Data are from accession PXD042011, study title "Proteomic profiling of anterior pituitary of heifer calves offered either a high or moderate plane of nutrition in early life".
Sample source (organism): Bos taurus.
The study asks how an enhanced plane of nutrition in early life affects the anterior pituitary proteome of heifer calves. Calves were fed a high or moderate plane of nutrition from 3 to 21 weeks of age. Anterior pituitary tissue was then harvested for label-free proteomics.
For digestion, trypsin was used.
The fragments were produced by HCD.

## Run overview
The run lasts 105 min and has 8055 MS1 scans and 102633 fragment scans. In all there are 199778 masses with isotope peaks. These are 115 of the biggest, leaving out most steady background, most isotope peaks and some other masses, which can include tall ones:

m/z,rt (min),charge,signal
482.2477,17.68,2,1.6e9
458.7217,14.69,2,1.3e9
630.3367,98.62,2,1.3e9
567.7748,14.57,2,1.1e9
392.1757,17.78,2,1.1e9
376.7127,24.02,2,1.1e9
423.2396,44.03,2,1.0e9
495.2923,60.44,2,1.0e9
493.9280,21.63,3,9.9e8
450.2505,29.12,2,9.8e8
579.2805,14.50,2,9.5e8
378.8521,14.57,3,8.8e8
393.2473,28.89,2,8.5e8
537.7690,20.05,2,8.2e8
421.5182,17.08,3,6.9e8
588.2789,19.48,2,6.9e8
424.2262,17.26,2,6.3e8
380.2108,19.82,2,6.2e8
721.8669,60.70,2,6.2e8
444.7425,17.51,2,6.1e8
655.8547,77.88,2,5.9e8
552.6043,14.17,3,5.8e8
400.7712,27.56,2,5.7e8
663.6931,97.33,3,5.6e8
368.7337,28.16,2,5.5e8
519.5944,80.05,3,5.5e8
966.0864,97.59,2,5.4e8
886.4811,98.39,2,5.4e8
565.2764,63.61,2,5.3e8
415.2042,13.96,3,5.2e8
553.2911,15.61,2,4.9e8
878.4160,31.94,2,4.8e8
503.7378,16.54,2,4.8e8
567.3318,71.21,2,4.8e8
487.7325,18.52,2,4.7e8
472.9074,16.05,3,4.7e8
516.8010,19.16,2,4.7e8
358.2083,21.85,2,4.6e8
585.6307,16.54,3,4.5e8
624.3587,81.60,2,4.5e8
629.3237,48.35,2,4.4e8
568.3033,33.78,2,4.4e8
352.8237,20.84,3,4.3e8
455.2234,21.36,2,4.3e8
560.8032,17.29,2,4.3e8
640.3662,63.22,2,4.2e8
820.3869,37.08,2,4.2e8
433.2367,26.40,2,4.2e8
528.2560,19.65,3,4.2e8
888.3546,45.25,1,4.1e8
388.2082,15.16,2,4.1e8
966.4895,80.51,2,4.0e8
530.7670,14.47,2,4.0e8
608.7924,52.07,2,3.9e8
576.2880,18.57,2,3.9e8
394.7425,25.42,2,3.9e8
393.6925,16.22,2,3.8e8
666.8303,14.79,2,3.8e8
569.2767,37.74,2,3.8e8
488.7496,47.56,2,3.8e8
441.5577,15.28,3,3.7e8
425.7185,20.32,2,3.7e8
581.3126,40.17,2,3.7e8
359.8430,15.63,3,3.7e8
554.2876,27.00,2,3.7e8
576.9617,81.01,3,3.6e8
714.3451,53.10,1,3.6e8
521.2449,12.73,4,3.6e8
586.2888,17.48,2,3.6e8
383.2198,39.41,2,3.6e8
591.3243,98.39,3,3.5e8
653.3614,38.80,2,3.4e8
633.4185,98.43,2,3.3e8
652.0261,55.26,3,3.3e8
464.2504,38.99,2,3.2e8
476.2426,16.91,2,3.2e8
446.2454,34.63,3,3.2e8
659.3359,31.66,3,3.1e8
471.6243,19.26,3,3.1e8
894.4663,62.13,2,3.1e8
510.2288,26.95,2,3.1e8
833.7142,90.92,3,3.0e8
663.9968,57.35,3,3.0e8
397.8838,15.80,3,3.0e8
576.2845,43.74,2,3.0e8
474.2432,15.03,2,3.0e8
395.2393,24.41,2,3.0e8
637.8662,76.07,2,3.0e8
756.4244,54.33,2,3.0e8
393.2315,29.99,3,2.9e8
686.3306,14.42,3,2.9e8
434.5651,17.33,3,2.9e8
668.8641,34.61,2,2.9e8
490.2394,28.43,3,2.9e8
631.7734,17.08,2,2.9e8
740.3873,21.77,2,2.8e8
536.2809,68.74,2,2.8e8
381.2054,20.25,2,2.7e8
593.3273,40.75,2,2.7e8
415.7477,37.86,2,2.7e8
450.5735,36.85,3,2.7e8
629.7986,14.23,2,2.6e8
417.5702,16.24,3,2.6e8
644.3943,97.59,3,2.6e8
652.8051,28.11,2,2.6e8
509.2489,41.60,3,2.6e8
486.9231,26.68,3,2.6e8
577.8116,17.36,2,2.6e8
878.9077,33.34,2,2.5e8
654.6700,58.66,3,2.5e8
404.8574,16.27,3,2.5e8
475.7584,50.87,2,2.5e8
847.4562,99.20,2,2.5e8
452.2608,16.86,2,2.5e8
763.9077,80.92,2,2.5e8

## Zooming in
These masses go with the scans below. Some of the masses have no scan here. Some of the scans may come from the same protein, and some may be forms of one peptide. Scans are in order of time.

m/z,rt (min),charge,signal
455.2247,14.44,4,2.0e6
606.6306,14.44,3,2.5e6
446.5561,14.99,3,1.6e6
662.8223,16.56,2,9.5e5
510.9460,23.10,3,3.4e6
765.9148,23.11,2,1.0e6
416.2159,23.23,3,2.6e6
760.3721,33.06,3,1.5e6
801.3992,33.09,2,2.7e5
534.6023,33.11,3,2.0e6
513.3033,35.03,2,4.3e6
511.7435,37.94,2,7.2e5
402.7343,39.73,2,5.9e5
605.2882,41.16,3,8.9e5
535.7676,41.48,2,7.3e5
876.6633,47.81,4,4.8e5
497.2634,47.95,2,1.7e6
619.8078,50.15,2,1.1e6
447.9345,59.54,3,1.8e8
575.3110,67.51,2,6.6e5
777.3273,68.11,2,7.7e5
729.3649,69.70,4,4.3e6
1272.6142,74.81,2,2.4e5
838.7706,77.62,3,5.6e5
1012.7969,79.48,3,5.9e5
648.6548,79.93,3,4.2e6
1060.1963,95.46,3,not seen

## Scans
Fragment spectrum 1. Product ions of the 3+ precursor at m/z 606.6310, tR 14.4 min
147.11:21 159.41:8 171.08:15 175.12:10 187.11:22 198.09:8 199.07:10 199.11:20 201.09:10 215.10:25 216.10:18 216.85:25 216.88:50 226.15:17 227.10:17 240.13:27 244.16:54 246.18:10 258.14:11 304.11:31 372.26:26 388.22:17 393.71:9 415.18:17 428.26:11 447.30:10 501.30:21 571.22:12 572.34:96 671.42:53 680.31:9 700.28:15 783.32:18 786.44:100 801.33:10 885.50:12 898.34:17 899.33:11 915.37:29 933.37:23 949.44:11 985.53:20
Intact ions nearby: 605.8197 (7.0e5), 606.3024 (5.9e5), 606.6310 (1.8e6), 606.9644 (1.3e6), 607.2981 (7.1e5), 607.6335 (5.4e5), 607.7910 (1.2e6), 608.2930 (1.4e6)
Explained peaks: 147.11: y1, 244.16: y2, 372.26: y3, 501.30: y4, 572.34: y5, 671.42: y6, 786.44: y7, 885.50: y8, 933.37: b8, 226.15: y2-H2O, 199.07: b2-H2O, 700.28: b6-H2O, 801.33: b7-H2O, 915.37: b8-H2O, 187.11: internal-VD-CO, 198.09: internal-TN-H2O, 201.09: internal-AE, 215.10: internal-VD, 216.10: internal-TN, 240.13: internal-EK-H2O, 258.14: internal-EK, 415.18: internal-DVAE
Candidate sequences: {"ESKDEETNVDVAEKPK": 0.99}

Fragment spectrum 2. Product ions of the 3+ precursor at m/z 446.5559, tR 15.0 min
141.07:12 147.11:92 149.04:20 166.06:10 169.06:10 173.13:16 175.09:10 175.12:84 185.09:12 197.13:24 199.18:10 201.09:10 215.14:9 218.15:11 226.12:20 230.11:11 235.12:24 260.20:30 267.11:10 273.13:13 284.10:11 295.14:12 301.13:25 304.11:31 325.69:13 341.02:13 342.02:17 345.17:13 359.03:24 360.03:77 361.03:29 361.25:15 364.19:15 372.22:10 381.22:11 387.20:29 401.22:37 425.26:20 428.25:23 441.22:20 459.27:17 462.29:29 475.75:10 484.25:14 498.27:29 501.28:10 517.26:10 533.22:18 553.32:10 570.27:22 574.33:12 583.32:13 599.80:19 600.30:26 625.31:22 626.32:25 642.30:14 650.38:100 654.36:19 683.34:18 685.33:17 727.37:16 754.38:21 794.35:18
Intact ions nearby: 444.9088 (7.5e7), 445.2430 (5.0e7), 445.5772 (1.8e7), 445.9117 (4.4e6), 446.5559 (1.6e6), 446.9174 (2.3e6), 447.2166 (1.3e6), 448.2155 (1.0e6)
Explained peaks: 175.12: y1, 425.26: y3, 553.32: y4, 650.38: y5, 325.69: y5++, 475.75: y7++, 169.06: b2-NH3, 533.22: b5-H2O
Candidate sequences: {"QGAMYHPQHLR": 0.99}

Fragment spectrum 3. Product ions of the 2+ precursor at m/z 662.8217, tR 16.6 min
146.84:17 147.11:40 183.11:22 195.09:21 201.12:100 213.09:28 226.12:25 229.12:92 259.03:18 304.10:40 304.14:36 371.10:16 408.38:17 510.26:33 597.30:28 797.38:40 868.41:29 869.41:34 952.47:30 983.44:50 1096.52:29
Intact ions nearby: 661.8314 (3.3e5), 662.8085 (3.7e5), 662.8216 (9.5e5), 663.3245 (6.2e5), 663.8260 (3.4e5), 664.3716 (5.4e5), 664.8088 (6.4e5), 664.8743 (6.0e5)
Explained peaks: 147.11: y1, 510.26: y4, 597.30: y5, 797.38: y7, 868.41: y8, 983.44: y9, 1096.52: y10, 229.12: b2, 201.12: a2
Candidate sequences: {"EVIDAAESPEHK": 0.99}

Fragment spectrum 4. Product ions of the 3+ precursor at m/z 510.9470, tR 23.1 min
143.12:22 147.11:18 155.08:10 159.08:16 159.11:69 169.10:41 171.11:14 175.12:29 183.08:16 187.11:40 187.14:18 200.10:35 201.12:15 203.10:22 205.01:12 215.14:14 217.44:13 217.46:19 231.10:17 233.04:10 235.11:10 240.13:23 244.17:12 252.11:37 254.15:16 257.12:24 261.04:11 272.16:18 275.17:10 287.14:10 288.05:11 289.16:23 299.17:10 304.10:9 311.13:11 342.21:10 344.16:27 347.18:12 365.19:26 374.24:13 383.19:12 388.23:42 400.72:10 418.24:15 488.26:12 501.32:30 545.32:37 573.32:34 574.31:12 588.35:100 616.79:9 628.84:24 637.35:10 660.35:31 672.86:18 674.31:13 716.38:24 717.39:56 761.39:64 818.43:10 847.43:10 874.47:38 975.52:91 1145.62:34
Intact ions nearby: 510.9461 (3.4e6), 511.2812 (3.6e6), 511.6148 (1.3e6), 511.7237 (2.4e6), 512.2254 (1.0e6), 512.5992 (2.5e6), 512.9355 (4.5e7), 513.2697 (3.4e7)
Explained peaks: 147.11: y1, 545.32: y4, 660.35: y5, 761.39: y6, 874.47: y7, 975.52: y8, 488.26: y8++, 1145.62: y10, 573.32: y10++, 637.35: y11++, 672.86: y12++, 716.38: y13++, 187.11: b2, 628.84: y11-NH3++, 169.10: b2-H2O, 240.13: b3-H2O, 159.11: a2, 143.12: internal-GI-CO, 159.08: internal-SA, 171.11: internal-GI, 187.14: internal-IT-CO, 200.10: internal-AQ, 215.14: internal-IT, 254.15: internal-GIT-H2O, 257.12: internal-AQG, 272.16: internal-GIT, 287.14: internal-SAQ, 299.17: internal-QGI, 344.16: internal-SAQG
Candidate sequences: {"VSAQGITLTDNQRK": 0.99}

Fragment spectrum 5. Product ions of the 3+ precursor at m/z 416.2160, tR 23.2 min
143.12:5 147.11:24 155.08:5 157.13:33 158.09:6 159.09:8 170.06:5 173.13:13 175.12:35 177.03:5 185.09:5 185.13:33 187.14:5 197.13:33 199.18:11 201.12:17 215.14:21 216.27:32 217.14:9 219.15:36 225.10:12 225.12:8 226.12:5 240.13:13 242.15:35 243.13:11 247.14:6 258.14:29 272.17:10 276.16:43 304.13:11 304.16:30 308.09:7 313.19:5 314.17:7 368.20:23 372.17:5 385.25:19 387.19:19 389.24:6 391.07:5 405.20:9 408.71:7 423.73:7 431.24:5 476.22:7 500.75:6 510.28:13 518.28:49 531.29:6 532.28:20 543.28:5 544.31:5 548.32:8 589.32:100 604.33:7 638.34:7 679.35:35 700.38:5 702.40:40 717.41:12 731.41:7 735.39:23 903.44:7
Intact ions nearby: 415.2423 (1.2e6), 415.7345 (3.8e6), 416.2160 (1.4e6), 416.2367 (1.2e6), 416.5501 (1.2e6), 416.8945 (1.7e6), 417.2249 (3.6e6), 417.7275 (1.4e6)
Explained peaks: 175.12: y1, 532.28: y4, 679.35: y5, 903.44: y7, 500.75: y8++, 247.14: b2, 431.24: b4, 408.71: b7++, 158.09: y1-NH3, 219.15: a2
Candidate sequences: {"VFPSHFTQQR": 0.99}
Probably co-isolated: ELASLPQTHPR (3+, m/z 416.89): 243.13: b2, 272.17: y2, 314.17: b3, 510.28: y4, 638.34: y5, 735.39: y6

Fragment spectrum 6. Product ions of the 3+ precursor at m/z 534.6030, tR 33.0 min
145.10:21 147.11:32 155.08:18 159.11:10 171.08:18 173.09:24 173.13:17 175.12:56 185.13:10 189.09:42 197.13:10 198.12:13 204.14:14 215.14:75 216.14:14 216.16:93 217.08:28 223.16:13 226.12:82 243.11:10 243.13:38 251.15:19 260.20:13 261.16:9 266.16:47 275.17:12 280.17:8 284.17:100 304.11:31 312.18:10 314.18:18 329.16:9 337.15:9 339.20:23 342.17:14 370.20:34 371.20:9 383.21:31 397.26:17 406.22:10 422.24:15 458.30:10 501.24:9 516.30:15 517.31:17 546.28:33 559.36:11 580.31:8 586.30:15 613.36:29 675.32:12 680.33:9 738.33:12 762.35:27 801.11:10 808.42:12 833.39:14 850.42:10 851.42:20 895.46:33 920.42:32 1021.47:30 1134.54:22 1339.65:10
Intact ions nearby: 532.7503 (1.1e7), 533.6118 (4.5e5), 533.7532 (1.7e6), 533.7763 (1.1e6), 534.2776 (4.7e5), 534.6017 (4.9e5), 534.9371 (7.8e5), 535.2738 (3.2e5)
Explained peaks: 175.12: y1, 312.18: y2, 383.21: y3, 546.28: y4, 675.32: y5, 762.35: y6, 833.39: y7, 920.42: y8, 1021.47: y9, 1134.54: y10, 680.33: y12++, 243.13: b2, 329.16: y5-H2O++, 215.14: a2, 339.20: internal-PQL
Candidate sequences: {"LEPQLTSASEYAHR": 0.99}

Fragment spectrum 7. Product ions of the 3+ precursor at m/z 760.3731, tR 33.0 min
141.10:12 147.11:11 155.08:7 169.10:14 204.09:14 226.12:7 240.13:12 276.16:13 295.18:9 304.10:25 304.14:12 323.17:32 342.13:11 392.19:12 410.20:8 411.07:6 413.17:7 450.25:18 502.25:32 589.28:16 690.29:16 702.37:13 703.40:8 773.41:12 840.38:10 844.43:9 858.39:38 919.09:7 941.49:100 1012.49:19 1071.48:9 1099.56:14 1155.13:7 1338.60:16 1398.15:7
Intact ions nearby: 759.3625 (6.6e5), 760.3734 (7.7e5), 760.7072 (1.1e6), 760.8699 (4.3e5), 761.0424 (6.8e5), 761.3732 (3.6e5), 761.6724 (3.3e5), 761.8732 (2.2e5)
Explained peaks: 147.11: y1, 276.16: y2, 502.25: y4, 589.28: y5, 702.37: y6, 773.41: y7, 844.43: y8, 941.49: y9, 1099.56: y11, 690.29: b6, 858.39: b8, 1338.60: b14, 840.38: b8-H2O, 141.10: internal-PA-CO, 155.08: internal-PG, 169.10: internal-PA, 226.12: internal-APG, 240.13: internal-APA, 323.17: internal-PAPG, 342.13: internal-DEP, 410.20: internal-PGPAS, 413.17: internal-DEPA
Candidate sequences: {"TDKTDEPAPGPASAPAALSPEEK": 0.99}

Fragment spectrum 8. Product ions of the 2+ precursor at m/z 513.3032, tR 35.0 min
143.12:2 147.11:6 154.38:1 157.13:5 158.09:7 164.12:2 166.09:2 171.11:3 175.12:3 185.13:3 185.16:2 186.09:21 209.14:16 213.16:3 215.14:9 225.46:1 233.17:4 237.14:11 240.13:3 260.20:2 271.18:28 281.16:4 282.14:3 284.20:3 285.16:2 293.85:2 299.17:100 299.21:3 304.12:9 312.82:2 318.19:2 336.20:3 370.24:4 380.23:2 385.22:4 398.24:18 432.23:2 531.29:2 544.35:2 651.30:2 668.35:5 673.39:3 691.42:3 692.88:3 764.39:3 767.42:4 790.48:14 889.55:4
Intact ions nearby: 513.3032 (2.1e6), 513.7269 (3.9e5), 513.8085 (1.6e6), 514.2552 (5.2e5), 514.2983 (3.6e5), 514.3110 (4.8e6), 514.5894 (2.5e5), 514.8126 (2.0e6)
Explained peaks: no assignments
Candidate sequences: not identified

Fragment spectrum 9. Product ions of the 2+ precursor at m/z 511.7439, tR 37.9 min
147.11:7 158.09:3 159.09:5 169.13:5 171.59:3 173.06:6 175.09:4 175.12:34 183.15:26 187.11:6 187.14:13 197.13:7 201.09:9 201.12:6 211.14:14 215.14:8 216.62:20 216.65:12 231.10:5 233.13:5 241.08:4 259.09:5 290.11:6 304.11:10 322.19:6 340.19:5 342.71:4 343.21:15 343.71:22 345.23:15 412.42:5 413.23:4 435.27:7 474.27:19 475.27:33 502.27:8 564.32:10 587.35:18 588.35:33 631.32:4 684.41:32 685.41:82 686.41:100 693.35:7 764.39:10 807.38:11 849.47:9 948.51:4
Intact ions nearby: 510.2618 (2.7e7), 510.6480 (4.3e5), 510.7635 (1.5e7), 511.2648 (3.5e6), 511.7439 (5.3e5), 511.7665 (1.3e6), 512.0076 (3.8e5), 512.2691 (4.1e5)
Explained peaks: 175.12: y1, 322.19: y2, 435.27: y3, 564.32: y4, 693.35: y5, 764.39: y6, 259.09: b2, 158.09: y1-NH3, 241.08: b2-H2O, 231.10: a2
Candidate sequences: {"EEAEELFR": 0.90}

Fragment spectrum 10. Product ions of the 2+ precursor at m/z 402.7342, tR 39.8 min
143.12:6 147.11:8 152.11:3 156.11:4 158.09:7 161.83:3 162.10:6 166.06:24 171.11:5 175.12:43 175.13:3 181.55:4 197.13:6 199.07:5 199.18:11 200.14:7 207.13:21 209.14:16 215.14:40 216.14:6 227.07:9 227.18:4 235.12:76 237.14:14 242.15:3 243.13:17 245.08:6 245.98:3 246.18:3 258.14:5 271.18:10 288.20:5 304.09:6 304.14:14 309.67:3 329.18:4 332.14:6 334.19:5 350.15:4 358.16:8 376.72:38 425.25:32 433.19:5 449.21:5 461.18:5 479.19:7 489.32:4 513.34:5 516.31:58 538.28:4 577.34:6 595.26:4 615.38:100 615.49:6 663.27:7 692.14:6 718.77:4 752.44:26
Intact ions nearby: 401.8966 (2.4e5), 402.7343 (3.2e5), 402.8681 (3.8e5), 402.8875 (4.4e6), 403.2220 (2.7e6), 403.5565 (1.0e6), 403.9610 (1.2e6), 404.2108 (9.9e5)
Explained peaks: no assignments
Candidate sequences: none found

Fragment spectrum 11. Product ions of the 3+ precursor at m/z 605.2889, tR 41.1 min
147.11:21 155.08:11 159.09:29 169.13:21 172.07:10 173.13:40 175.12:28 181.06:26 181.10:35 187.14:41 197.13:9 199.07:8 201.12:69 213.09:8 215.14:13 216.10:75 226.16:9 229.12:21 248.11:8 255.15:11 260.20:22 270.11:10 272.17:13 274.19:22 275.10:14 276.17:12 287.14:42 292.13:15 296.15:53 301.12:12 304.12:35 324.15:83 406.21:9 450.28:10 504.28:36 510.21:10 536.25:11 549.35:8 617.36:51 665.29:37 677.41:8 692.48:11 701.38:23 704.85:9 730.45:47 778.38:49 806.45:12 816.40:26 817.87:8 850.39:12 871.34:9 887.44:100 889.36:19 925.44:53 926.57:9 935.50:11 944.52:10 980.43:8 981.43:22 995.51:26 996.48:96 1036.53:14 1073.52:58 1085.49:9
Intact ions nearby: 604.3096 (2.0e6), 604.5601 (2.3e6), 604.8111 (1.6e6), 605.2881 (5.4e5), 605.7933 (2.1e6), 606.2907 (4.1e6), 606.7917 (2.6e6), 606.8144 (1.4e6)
Explained peaks: 147.11: y1, 450.28: y3, 549.35: y4, 677.41: y5, 806.45: y6, 935.50: y7, 1036.53: y8, 704.85: y11++, 292.13: b2, 275.10: b2-NH3, 159.09: Imm-W
Candidate sequences: {"YQNGEWTEEQVFRK": 0.90}
Probably co-isolated: TSGHSTSSSGPVLLTEVR (3+, m/z 605.65): 175.12: y1, 274.19: y2, 504.28: y4, 617.36: y5, 730.45: y6, 889.36: b10, 926.57: y8, 1085.49: b12

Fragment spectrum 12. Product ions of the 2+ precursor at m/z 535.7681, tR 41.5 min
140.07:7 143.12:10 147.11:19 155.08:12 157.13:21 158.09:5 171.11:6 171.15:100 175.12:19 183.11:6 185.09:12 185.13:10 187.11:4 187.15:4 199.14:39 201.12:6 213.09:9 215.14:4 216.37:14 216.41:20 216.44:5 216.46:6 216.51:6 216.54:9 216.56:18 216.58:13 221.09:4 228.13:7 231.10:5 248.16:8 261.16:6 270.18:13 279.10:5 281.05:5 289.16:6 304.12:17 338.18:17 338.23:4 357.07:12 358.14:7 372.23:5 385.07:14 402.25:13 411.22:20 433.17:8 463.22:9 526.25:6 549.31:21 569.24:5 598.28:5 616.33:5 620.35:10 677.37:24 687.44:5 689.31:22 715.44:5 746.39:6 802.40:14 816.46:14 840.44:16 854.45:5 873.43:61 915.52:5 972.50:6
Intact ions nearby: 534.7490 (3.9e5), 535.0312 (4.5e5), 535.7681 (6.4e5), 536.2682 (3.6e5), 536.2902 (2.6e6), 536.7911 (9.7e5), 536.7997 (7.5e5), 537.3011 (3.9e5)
Explained peaks: 175.12: y1, 289.16: y2, 402.25: y3, 549.31: y4, 620.35: y5, 677.37: y6, 840.44: y7, 231.10: b2, 158.09: y1-NH3, 213.09: b2-H2O, 433.17: b4-H2O
Candidate sequences: {"ETYGAFLNR": 0.99}
Probably co-isolated: VVAIYDYTK (2+, m/z 536.29): 147.11: y1, 199.14: b2, 248.16: y2, 270.18: b3, 411.22: y3, 526.25: y4, 802.40: y6, 873.43: y7, 972.50: y8

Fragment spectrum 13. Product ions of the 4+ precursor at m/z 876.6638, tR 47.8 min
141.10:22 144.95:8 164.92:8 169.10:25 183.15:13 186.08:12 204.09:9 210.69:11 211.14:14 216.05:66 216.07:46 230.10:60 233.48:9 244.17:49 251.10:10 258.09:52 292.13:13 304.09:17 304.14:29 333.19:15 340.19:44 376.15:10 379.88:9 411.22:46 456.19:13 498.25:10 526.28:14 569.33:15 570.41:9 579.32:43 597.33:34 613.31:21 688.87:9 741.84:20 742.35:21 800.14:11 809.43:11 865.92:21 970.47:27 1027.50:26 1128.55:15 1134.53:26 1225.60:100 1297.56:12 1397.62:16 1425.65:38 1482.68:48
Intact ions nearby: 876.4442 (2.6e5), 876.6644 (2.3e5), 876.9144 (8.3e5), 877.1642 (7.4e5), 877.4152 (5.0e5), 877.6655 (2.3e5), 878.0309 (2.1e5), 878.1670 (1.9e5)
Explained peaks: 244.17: y2, 970.47: y8, 1027.50: y9, 1128.55: y10, 1225.60: y11, 613.31: y11++, 1482.68: y13, 741.84: y13++, 169.10: b2, 411.22: b4, 498.25: b5, 597.33: b6, 865.92: b16++, 742.35: y6-NH3, 579.32: b6-H2O, 141.10: a2, 569.33: a6, 183.15: internal-PL-CO, 211.14: internal-PL, 230.10: internal-PC(+57.02)-CO, 251.10: internal-YS, 258.09: internal-PC(+57.02), 292.13: internal-YQ, 340.19: internal-PLE, 376.15: internal-PYD, 456.19: internal-PC(+57.02)PT, 526.28: internal-PLESV
Candidate sequences: {"APLESVPTGRPYSPYDYQPC(+57.02)PTGPNQSYHPK": 0.90}

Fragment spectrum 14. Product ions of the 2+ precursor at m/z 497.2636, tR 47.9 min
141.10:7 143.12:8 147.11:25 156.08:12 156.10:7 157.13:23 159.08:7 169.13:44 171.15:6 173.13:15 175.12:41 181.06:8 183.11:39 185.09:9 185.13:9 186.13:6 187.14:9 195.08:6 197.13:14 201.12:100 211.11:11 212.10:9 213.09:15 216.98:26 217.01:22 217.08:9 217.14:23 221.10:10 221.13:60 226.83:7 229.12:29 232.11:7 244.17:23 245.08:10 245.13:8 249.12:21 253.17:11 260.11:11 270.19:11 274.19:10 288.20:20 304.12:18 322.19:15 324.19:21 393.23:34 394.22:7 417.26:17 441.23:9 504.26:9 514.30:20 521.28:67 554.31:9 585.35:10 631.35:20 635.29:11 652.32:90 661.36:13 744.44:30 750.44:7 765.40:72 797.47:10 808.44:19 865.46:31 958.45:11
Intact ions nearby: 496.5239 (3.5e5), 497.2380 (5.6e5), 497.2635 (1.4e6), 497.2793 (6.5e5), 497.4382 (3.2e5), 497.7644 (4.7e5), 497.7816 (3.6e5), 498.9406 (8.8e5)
Explained peaks: 175.12: y1, 322.19: y2, 393.23: y3, 521.28: y4, 652.32: y5, 765.40: y6, 229.12: b2, 504.26: y4-NH3, 635.29: y5-NH3, 211.11: b2-H2O, 324.19: b3-H2O, 201.12: a2
Candidate sequences: {"EVIMQAFR": 0.99}

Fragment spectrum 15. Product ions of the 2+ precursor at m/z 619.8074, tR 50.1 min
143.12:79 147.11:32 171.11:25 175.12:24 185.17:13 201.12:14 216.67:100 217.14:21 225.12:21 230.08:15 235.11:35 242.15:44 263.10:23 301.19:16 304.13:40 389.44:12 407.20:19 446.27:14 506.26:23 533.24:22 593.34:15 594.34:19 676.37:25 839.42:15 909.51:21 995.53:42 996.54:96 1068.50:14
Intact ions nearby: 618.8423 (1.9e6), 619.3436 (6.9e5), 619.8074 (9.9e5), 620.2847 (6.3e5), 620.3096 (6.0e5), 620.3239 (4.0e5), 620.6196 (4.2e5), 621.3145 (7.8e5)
Explained peaks: 147.11: y1, 407.20: y3, 506.26: y4, 676.37: y6, 839.42: y7, 1068.50: y9, 171.11: b2, 143.12: a2
Candidate sequences: {"GLNDYAVVMEK": 0.99}

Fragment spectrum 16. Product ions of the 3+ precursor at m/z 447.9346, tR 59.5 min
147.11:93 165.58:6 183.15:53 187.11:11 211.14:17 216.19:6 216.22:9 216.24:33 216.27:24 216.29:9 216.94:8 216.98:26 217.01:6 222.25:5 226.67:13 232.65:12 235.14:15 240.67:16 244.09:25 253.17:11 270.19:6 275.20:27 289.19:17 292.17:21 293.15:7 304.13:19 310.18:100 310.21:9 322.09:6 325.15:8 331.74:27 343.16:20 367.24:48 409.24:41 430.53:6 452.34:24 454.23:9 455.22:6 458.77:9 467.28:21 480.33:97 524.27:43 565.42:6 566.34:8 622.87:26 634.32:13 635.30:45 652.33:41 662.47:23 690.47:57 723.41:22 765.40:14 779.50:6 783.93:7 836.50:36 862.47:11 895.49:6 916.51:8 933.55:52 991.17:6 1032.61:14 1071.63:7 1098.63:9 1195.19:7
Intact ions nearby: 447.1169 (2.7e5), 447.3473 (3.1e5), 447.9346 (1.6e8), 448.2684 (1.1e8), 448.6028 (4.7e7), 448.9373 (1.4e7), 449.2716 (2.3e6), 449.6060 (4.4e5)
Explained peaks: no assignments
Candidate sequences: not identified

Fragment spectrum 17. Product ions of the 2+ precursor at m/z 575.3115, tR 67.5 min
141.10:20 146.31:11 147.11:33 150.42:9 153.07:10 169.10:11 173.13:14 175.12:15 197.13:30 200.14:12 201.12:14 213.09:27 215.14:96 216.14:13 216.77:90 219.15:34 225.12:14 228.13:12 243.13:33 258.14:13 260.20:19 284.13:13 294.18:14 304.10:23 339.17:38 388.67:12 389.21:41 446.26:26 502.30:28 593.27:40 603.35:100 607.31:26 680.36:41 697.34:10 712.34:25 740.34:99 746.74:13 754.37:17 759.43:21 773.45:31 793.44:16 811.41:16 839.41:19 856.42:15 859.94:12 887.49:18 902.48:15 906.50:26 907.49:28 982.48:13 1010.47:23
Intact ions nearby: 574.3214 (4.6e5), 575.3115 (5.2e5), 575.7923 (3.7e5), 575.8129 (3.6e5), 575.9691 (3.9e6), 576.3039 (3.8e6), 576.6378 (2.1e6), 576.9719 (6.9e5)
Explained peaks: 147.11: y1, 260.20: y2, 446.26: y4, 680.36: y6, 793.44: y7, 907.49: y8, 243.13: b2, 225.12: b2-H2O, 339.17: b3-H2O, 215.14: a2
Candidate sequences: {"ELNLSFGEIK": 0.99}
Probably co-isolated: DRSSFFVNGLTLGGQK (3+, m/z 575.97): 389.21: y4, 502.30: y5, 593.27: b5, 603.35: y6, 740.34: b6, 773.45: y8, 839.41: b7, 1010.47: b9

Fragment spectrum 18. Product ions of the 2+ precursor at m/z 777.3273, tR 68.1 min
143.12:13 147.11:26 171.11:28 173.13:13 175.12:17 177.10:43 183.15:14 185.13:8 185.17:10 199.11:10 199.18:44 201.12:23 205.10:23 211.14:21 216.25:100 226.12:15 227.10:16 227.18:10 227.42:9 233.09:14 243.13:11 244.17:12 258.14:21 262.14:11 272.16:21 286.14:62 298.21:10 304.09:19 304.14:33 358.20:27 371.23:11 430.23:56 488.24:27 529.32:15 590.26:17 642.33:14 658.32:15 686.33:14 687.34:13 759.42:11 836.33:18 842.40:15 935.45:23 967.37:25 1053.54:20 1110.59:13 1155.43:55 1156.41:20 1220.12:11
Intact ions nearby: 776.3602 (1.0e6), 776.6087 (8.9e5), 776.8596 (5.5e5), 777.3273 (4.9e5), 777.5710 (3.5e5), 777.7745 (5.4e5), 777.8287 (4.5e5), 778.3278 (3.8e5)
Explained peaks: 147.11: y1, 430.23: y4, 590.26: y5, 836.33: y7, 967.37: y8, 1155.43: y10, 171.11: b2, 286.14: b3, 143.12: a2, 258.14: a3
Candidate sequences: {"GLDIGMMDMC(+57.02)PGEK": 0.99}

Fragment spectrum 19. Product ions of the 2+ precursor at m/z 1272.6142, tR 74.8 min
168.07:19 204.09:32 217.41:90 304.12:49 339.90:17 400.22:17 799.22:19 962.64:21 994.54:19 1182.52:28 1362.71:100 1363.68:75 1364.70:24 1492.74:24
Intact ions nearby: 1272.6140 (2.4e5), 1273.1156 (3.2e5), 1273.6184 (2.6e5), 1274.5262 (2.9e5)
Explained peaks: 994.54: y9, 1362.71: y13, 1182.52: b13
Candidate sequences: {"GDPAGAGPETSLEPGVDSVSLQAFSR": 0.60}

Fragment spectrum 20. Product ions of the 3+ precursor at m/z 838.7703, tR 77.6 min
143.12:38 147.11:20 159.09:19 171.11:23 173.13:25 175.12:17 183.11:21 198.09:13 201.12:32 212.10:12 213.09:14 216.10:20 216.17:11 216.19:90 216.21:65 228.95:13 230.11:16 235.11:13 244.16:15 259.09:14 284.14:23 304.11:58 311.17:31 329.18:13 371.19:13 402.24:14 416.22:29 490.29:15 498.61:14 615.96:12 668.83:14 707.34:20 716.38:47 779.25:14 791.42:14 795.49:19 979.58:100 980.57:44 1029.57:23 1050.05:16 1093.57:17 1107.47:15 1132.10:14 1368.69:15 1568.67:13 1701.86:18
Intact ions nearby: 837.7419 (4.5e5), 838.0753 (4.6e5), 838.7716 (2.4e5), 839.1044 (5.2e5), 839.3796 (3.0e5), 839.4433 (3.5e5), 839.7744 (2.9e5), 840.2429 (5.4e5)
Explained peaks: 147.11: y1, 795.49: y7, 979.58: y9, 490.29: y9++, 791.42: y15++, 1050.05: y19++, 1093.57: y20++, 201.12: b2, 329.18: b3, 416.22: b4, 183.11: b2-H2O, 311.17: b3-H2O, 173.13: a2, 159.09: Imm-W
Candidate sequences: {"VTQSPWSFSLTDSVPSPRPLQGK": 0.90}

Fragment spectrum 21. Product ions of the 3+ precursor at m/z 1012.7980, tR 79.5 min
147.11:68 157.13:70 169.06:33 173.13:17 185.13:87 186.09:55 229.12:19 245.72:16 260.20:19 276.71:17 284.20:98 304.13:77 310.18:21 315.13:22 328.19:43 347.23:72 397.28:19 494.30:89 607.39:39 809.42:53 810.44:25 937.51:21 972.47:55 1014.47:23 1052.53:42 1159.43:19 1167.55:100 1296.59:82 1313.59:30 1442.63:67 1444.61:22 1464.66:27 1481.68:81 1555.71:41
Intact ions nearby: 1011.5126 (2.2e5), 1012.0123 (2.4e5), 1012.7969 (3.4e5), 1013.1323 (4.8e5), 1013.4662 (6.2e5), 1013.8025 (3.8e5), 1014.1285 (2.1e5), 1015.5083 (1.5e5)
Explained peaks: 147.11: y1, 260.20: y2, 347.23: y3, 494.30: y4, 607.39: y5, 937.51: y8, 1052.53: y9, 1167.55: y10, 1296.59: y11, 1481.68: y13, 185.13: b2, 284.20: b3, 397.28: b4, 972.47: b8, 1313.59: b11, 1442.63: b12, 1555.71: b13, 1464.66: y13-NH3, 157.13: a2, 186.09: internal-GQ, 229.12: internal-LD, 328.19: internal-VLD
Candidate sequences: {"ALVLDC(+57.02)HYPEDEIGQEDDQSDIFSIK": 0.99}

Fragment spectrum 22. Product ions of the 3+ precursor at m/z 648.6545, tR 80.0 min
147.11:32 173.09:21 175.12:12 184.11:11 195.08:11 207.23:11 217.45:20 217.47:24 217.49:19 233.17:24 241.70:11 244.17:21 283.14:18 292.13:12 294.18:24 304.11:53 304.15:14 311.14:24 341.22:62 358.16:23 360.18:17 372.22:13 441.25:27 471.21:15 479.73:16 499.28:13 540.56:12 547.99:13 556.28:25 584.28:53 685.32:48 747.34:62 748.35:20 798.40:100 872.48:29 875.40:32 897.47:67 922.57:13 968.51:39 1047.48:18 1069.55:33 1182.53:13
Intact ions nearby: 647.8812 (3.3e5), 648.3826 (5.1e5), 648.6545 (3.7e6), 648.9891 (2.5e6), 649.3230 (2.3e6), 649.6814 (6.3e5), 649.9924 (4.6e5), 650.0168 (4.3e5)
Explained peaks: 147.11: y1, 294.18: y2, 441.25: y3, 556.28: y4, 685.32: y5, 798.40: y6, 897.47: y7, 968.51: y8, 1069.55: y9, 584.28: b5, 747.34: b6, 875.40: b7, 1047.48: b9, 479.73: b8-H2O++, 173.09: internal-TA, 358.16: internal-LED
Candidate sequences: {"PRDQSYQTAVLEDFFK": 0.99}

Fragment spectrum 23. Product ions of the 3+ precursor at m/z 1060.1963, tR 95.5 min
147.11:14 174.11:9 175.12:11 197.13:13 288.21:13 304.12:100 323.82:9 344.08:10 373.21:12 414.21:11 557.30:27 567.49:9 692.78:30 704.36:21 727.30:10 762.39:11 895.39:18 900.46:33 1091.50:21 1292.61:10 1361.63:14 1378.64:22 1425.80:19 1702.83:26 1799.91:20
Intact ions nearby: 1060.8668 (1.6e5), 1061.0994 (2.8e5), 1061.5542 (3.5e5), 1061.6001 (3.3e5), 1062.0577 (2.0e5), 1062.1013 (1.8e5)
Explained peaks: 147.11: y1, 373.21: y3, 557.30: y5, 704.36: y6, 1799.91: y17, 900.46: y17++, 727.30: b8, 895.39: b10, 1091.50: b12, 1378.64: b15, 1361.63: b15-NH3, 197.13: internal-PV
Candidate sequences: {"GQGPNSGEPAPVLSSPPPADVSTFLAFPSPEK isolated at M+1": 0.90}

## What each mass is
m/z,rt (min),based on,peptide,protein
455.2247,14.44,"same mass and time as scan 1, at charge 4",ESKDEETNVDVAEKPK,SLC16A1
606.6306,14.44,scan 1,ESKDEETNVDVAEKPK,SLC16A1
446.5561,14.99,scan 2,QGAMYHPQHLR,TNS1
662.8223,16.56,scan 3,EVIDAAESPEHK,SLC16A1
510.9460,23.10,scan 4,VSAQGITLTDNQRK,TNS1
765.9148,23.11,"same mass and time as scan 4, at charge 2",VSAQGITLTDNQRK,TNS1
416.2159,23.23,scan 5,VFPSHFTQQR,HUWE1
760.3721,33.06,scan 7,TDKTDEPAPGPASAPAALSPEEK,TNS1
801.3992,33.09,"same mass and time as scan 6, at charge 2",LEPQLTSASEYAHR,PLIN3
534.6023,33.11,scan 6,LEPQLTSASEYAHR,PLIN3
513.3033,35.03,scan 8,no label,-
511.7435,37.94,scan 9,EEAEELFR,CAPSL
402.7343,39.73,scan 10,no label,-
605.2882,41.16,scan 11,YQNGEWTEEQVFRK,CAPSL
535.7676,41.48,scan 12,ETYGAFLNR,EXOC7
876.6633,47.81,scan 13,APLESVPTGRPYSPYDYQPC(+57.02)PTGPNQSYHPK,TNS1
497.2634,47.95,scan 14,EVIMQAFR,CAPSL
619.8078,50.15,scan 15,GLNDYAVVMEK,CAPSL
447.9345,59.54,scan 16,no label,-
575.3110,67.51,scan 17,ELNLSFGEIK,RANGAP1
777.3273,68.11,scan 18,GLDIGMMDMC(+57.02)PGEK,FKBP7
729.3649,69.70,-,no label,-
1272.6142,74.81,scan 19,GDPAGAGPETSLEPGVDSVSLQAFSR (uncertain),"RBM10, if the peptide is right"
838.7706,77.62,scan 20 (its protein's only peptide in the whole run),VTQSPWSFSLTDSVPSPRPLQGK,ACLY (rests on one peptide)
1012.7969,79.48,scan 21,ALVLDC(+57.02)HYPEDEIGQEDDQSDIFSIK,C1QBP
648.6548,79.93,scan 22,PRDQSYQTAVLEDFFK,FKBP7
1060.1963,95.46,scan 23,GQGPNSGEPAPVLSSPPPADVSTFLAFPSPEK isolated at M+1,RANGAP1

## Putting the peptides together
- Scans 1 and 3: 2 peptides of Monocarboxylate transporter 1 (SLC16A1, Q3MHW6). These scans cover residues 461-488 of its 501 residues.
- Scans 2, 4, 7 and 13: 4 peptides of Tensin-1 (TNS1, Q9GLM4). These scans cover residues 540-562, 579-589, 910-940 and 1789-1802 of its 1883 residues.
- Scans 9, 11, 14 and 15: 4 peptides of Calcyphosine like (CAPSL, F1MV68). These scans cover residues 114-132, 161-168 and 195-208 of its 255 residues.
- Scans 17 and 23: 2 peptides of Ran GTPase-activating protein 1 (RANGAP1, A0A3Q1NF03). These scans cover residues 329-338 and 444-475 of its 617 residues.
- Scans 18 and 22: 2 peptides of peptidylprolyl isomerase (FKBP7, F6RD06). These scans cover residues 95-108 and 184-199 of its 222 residues.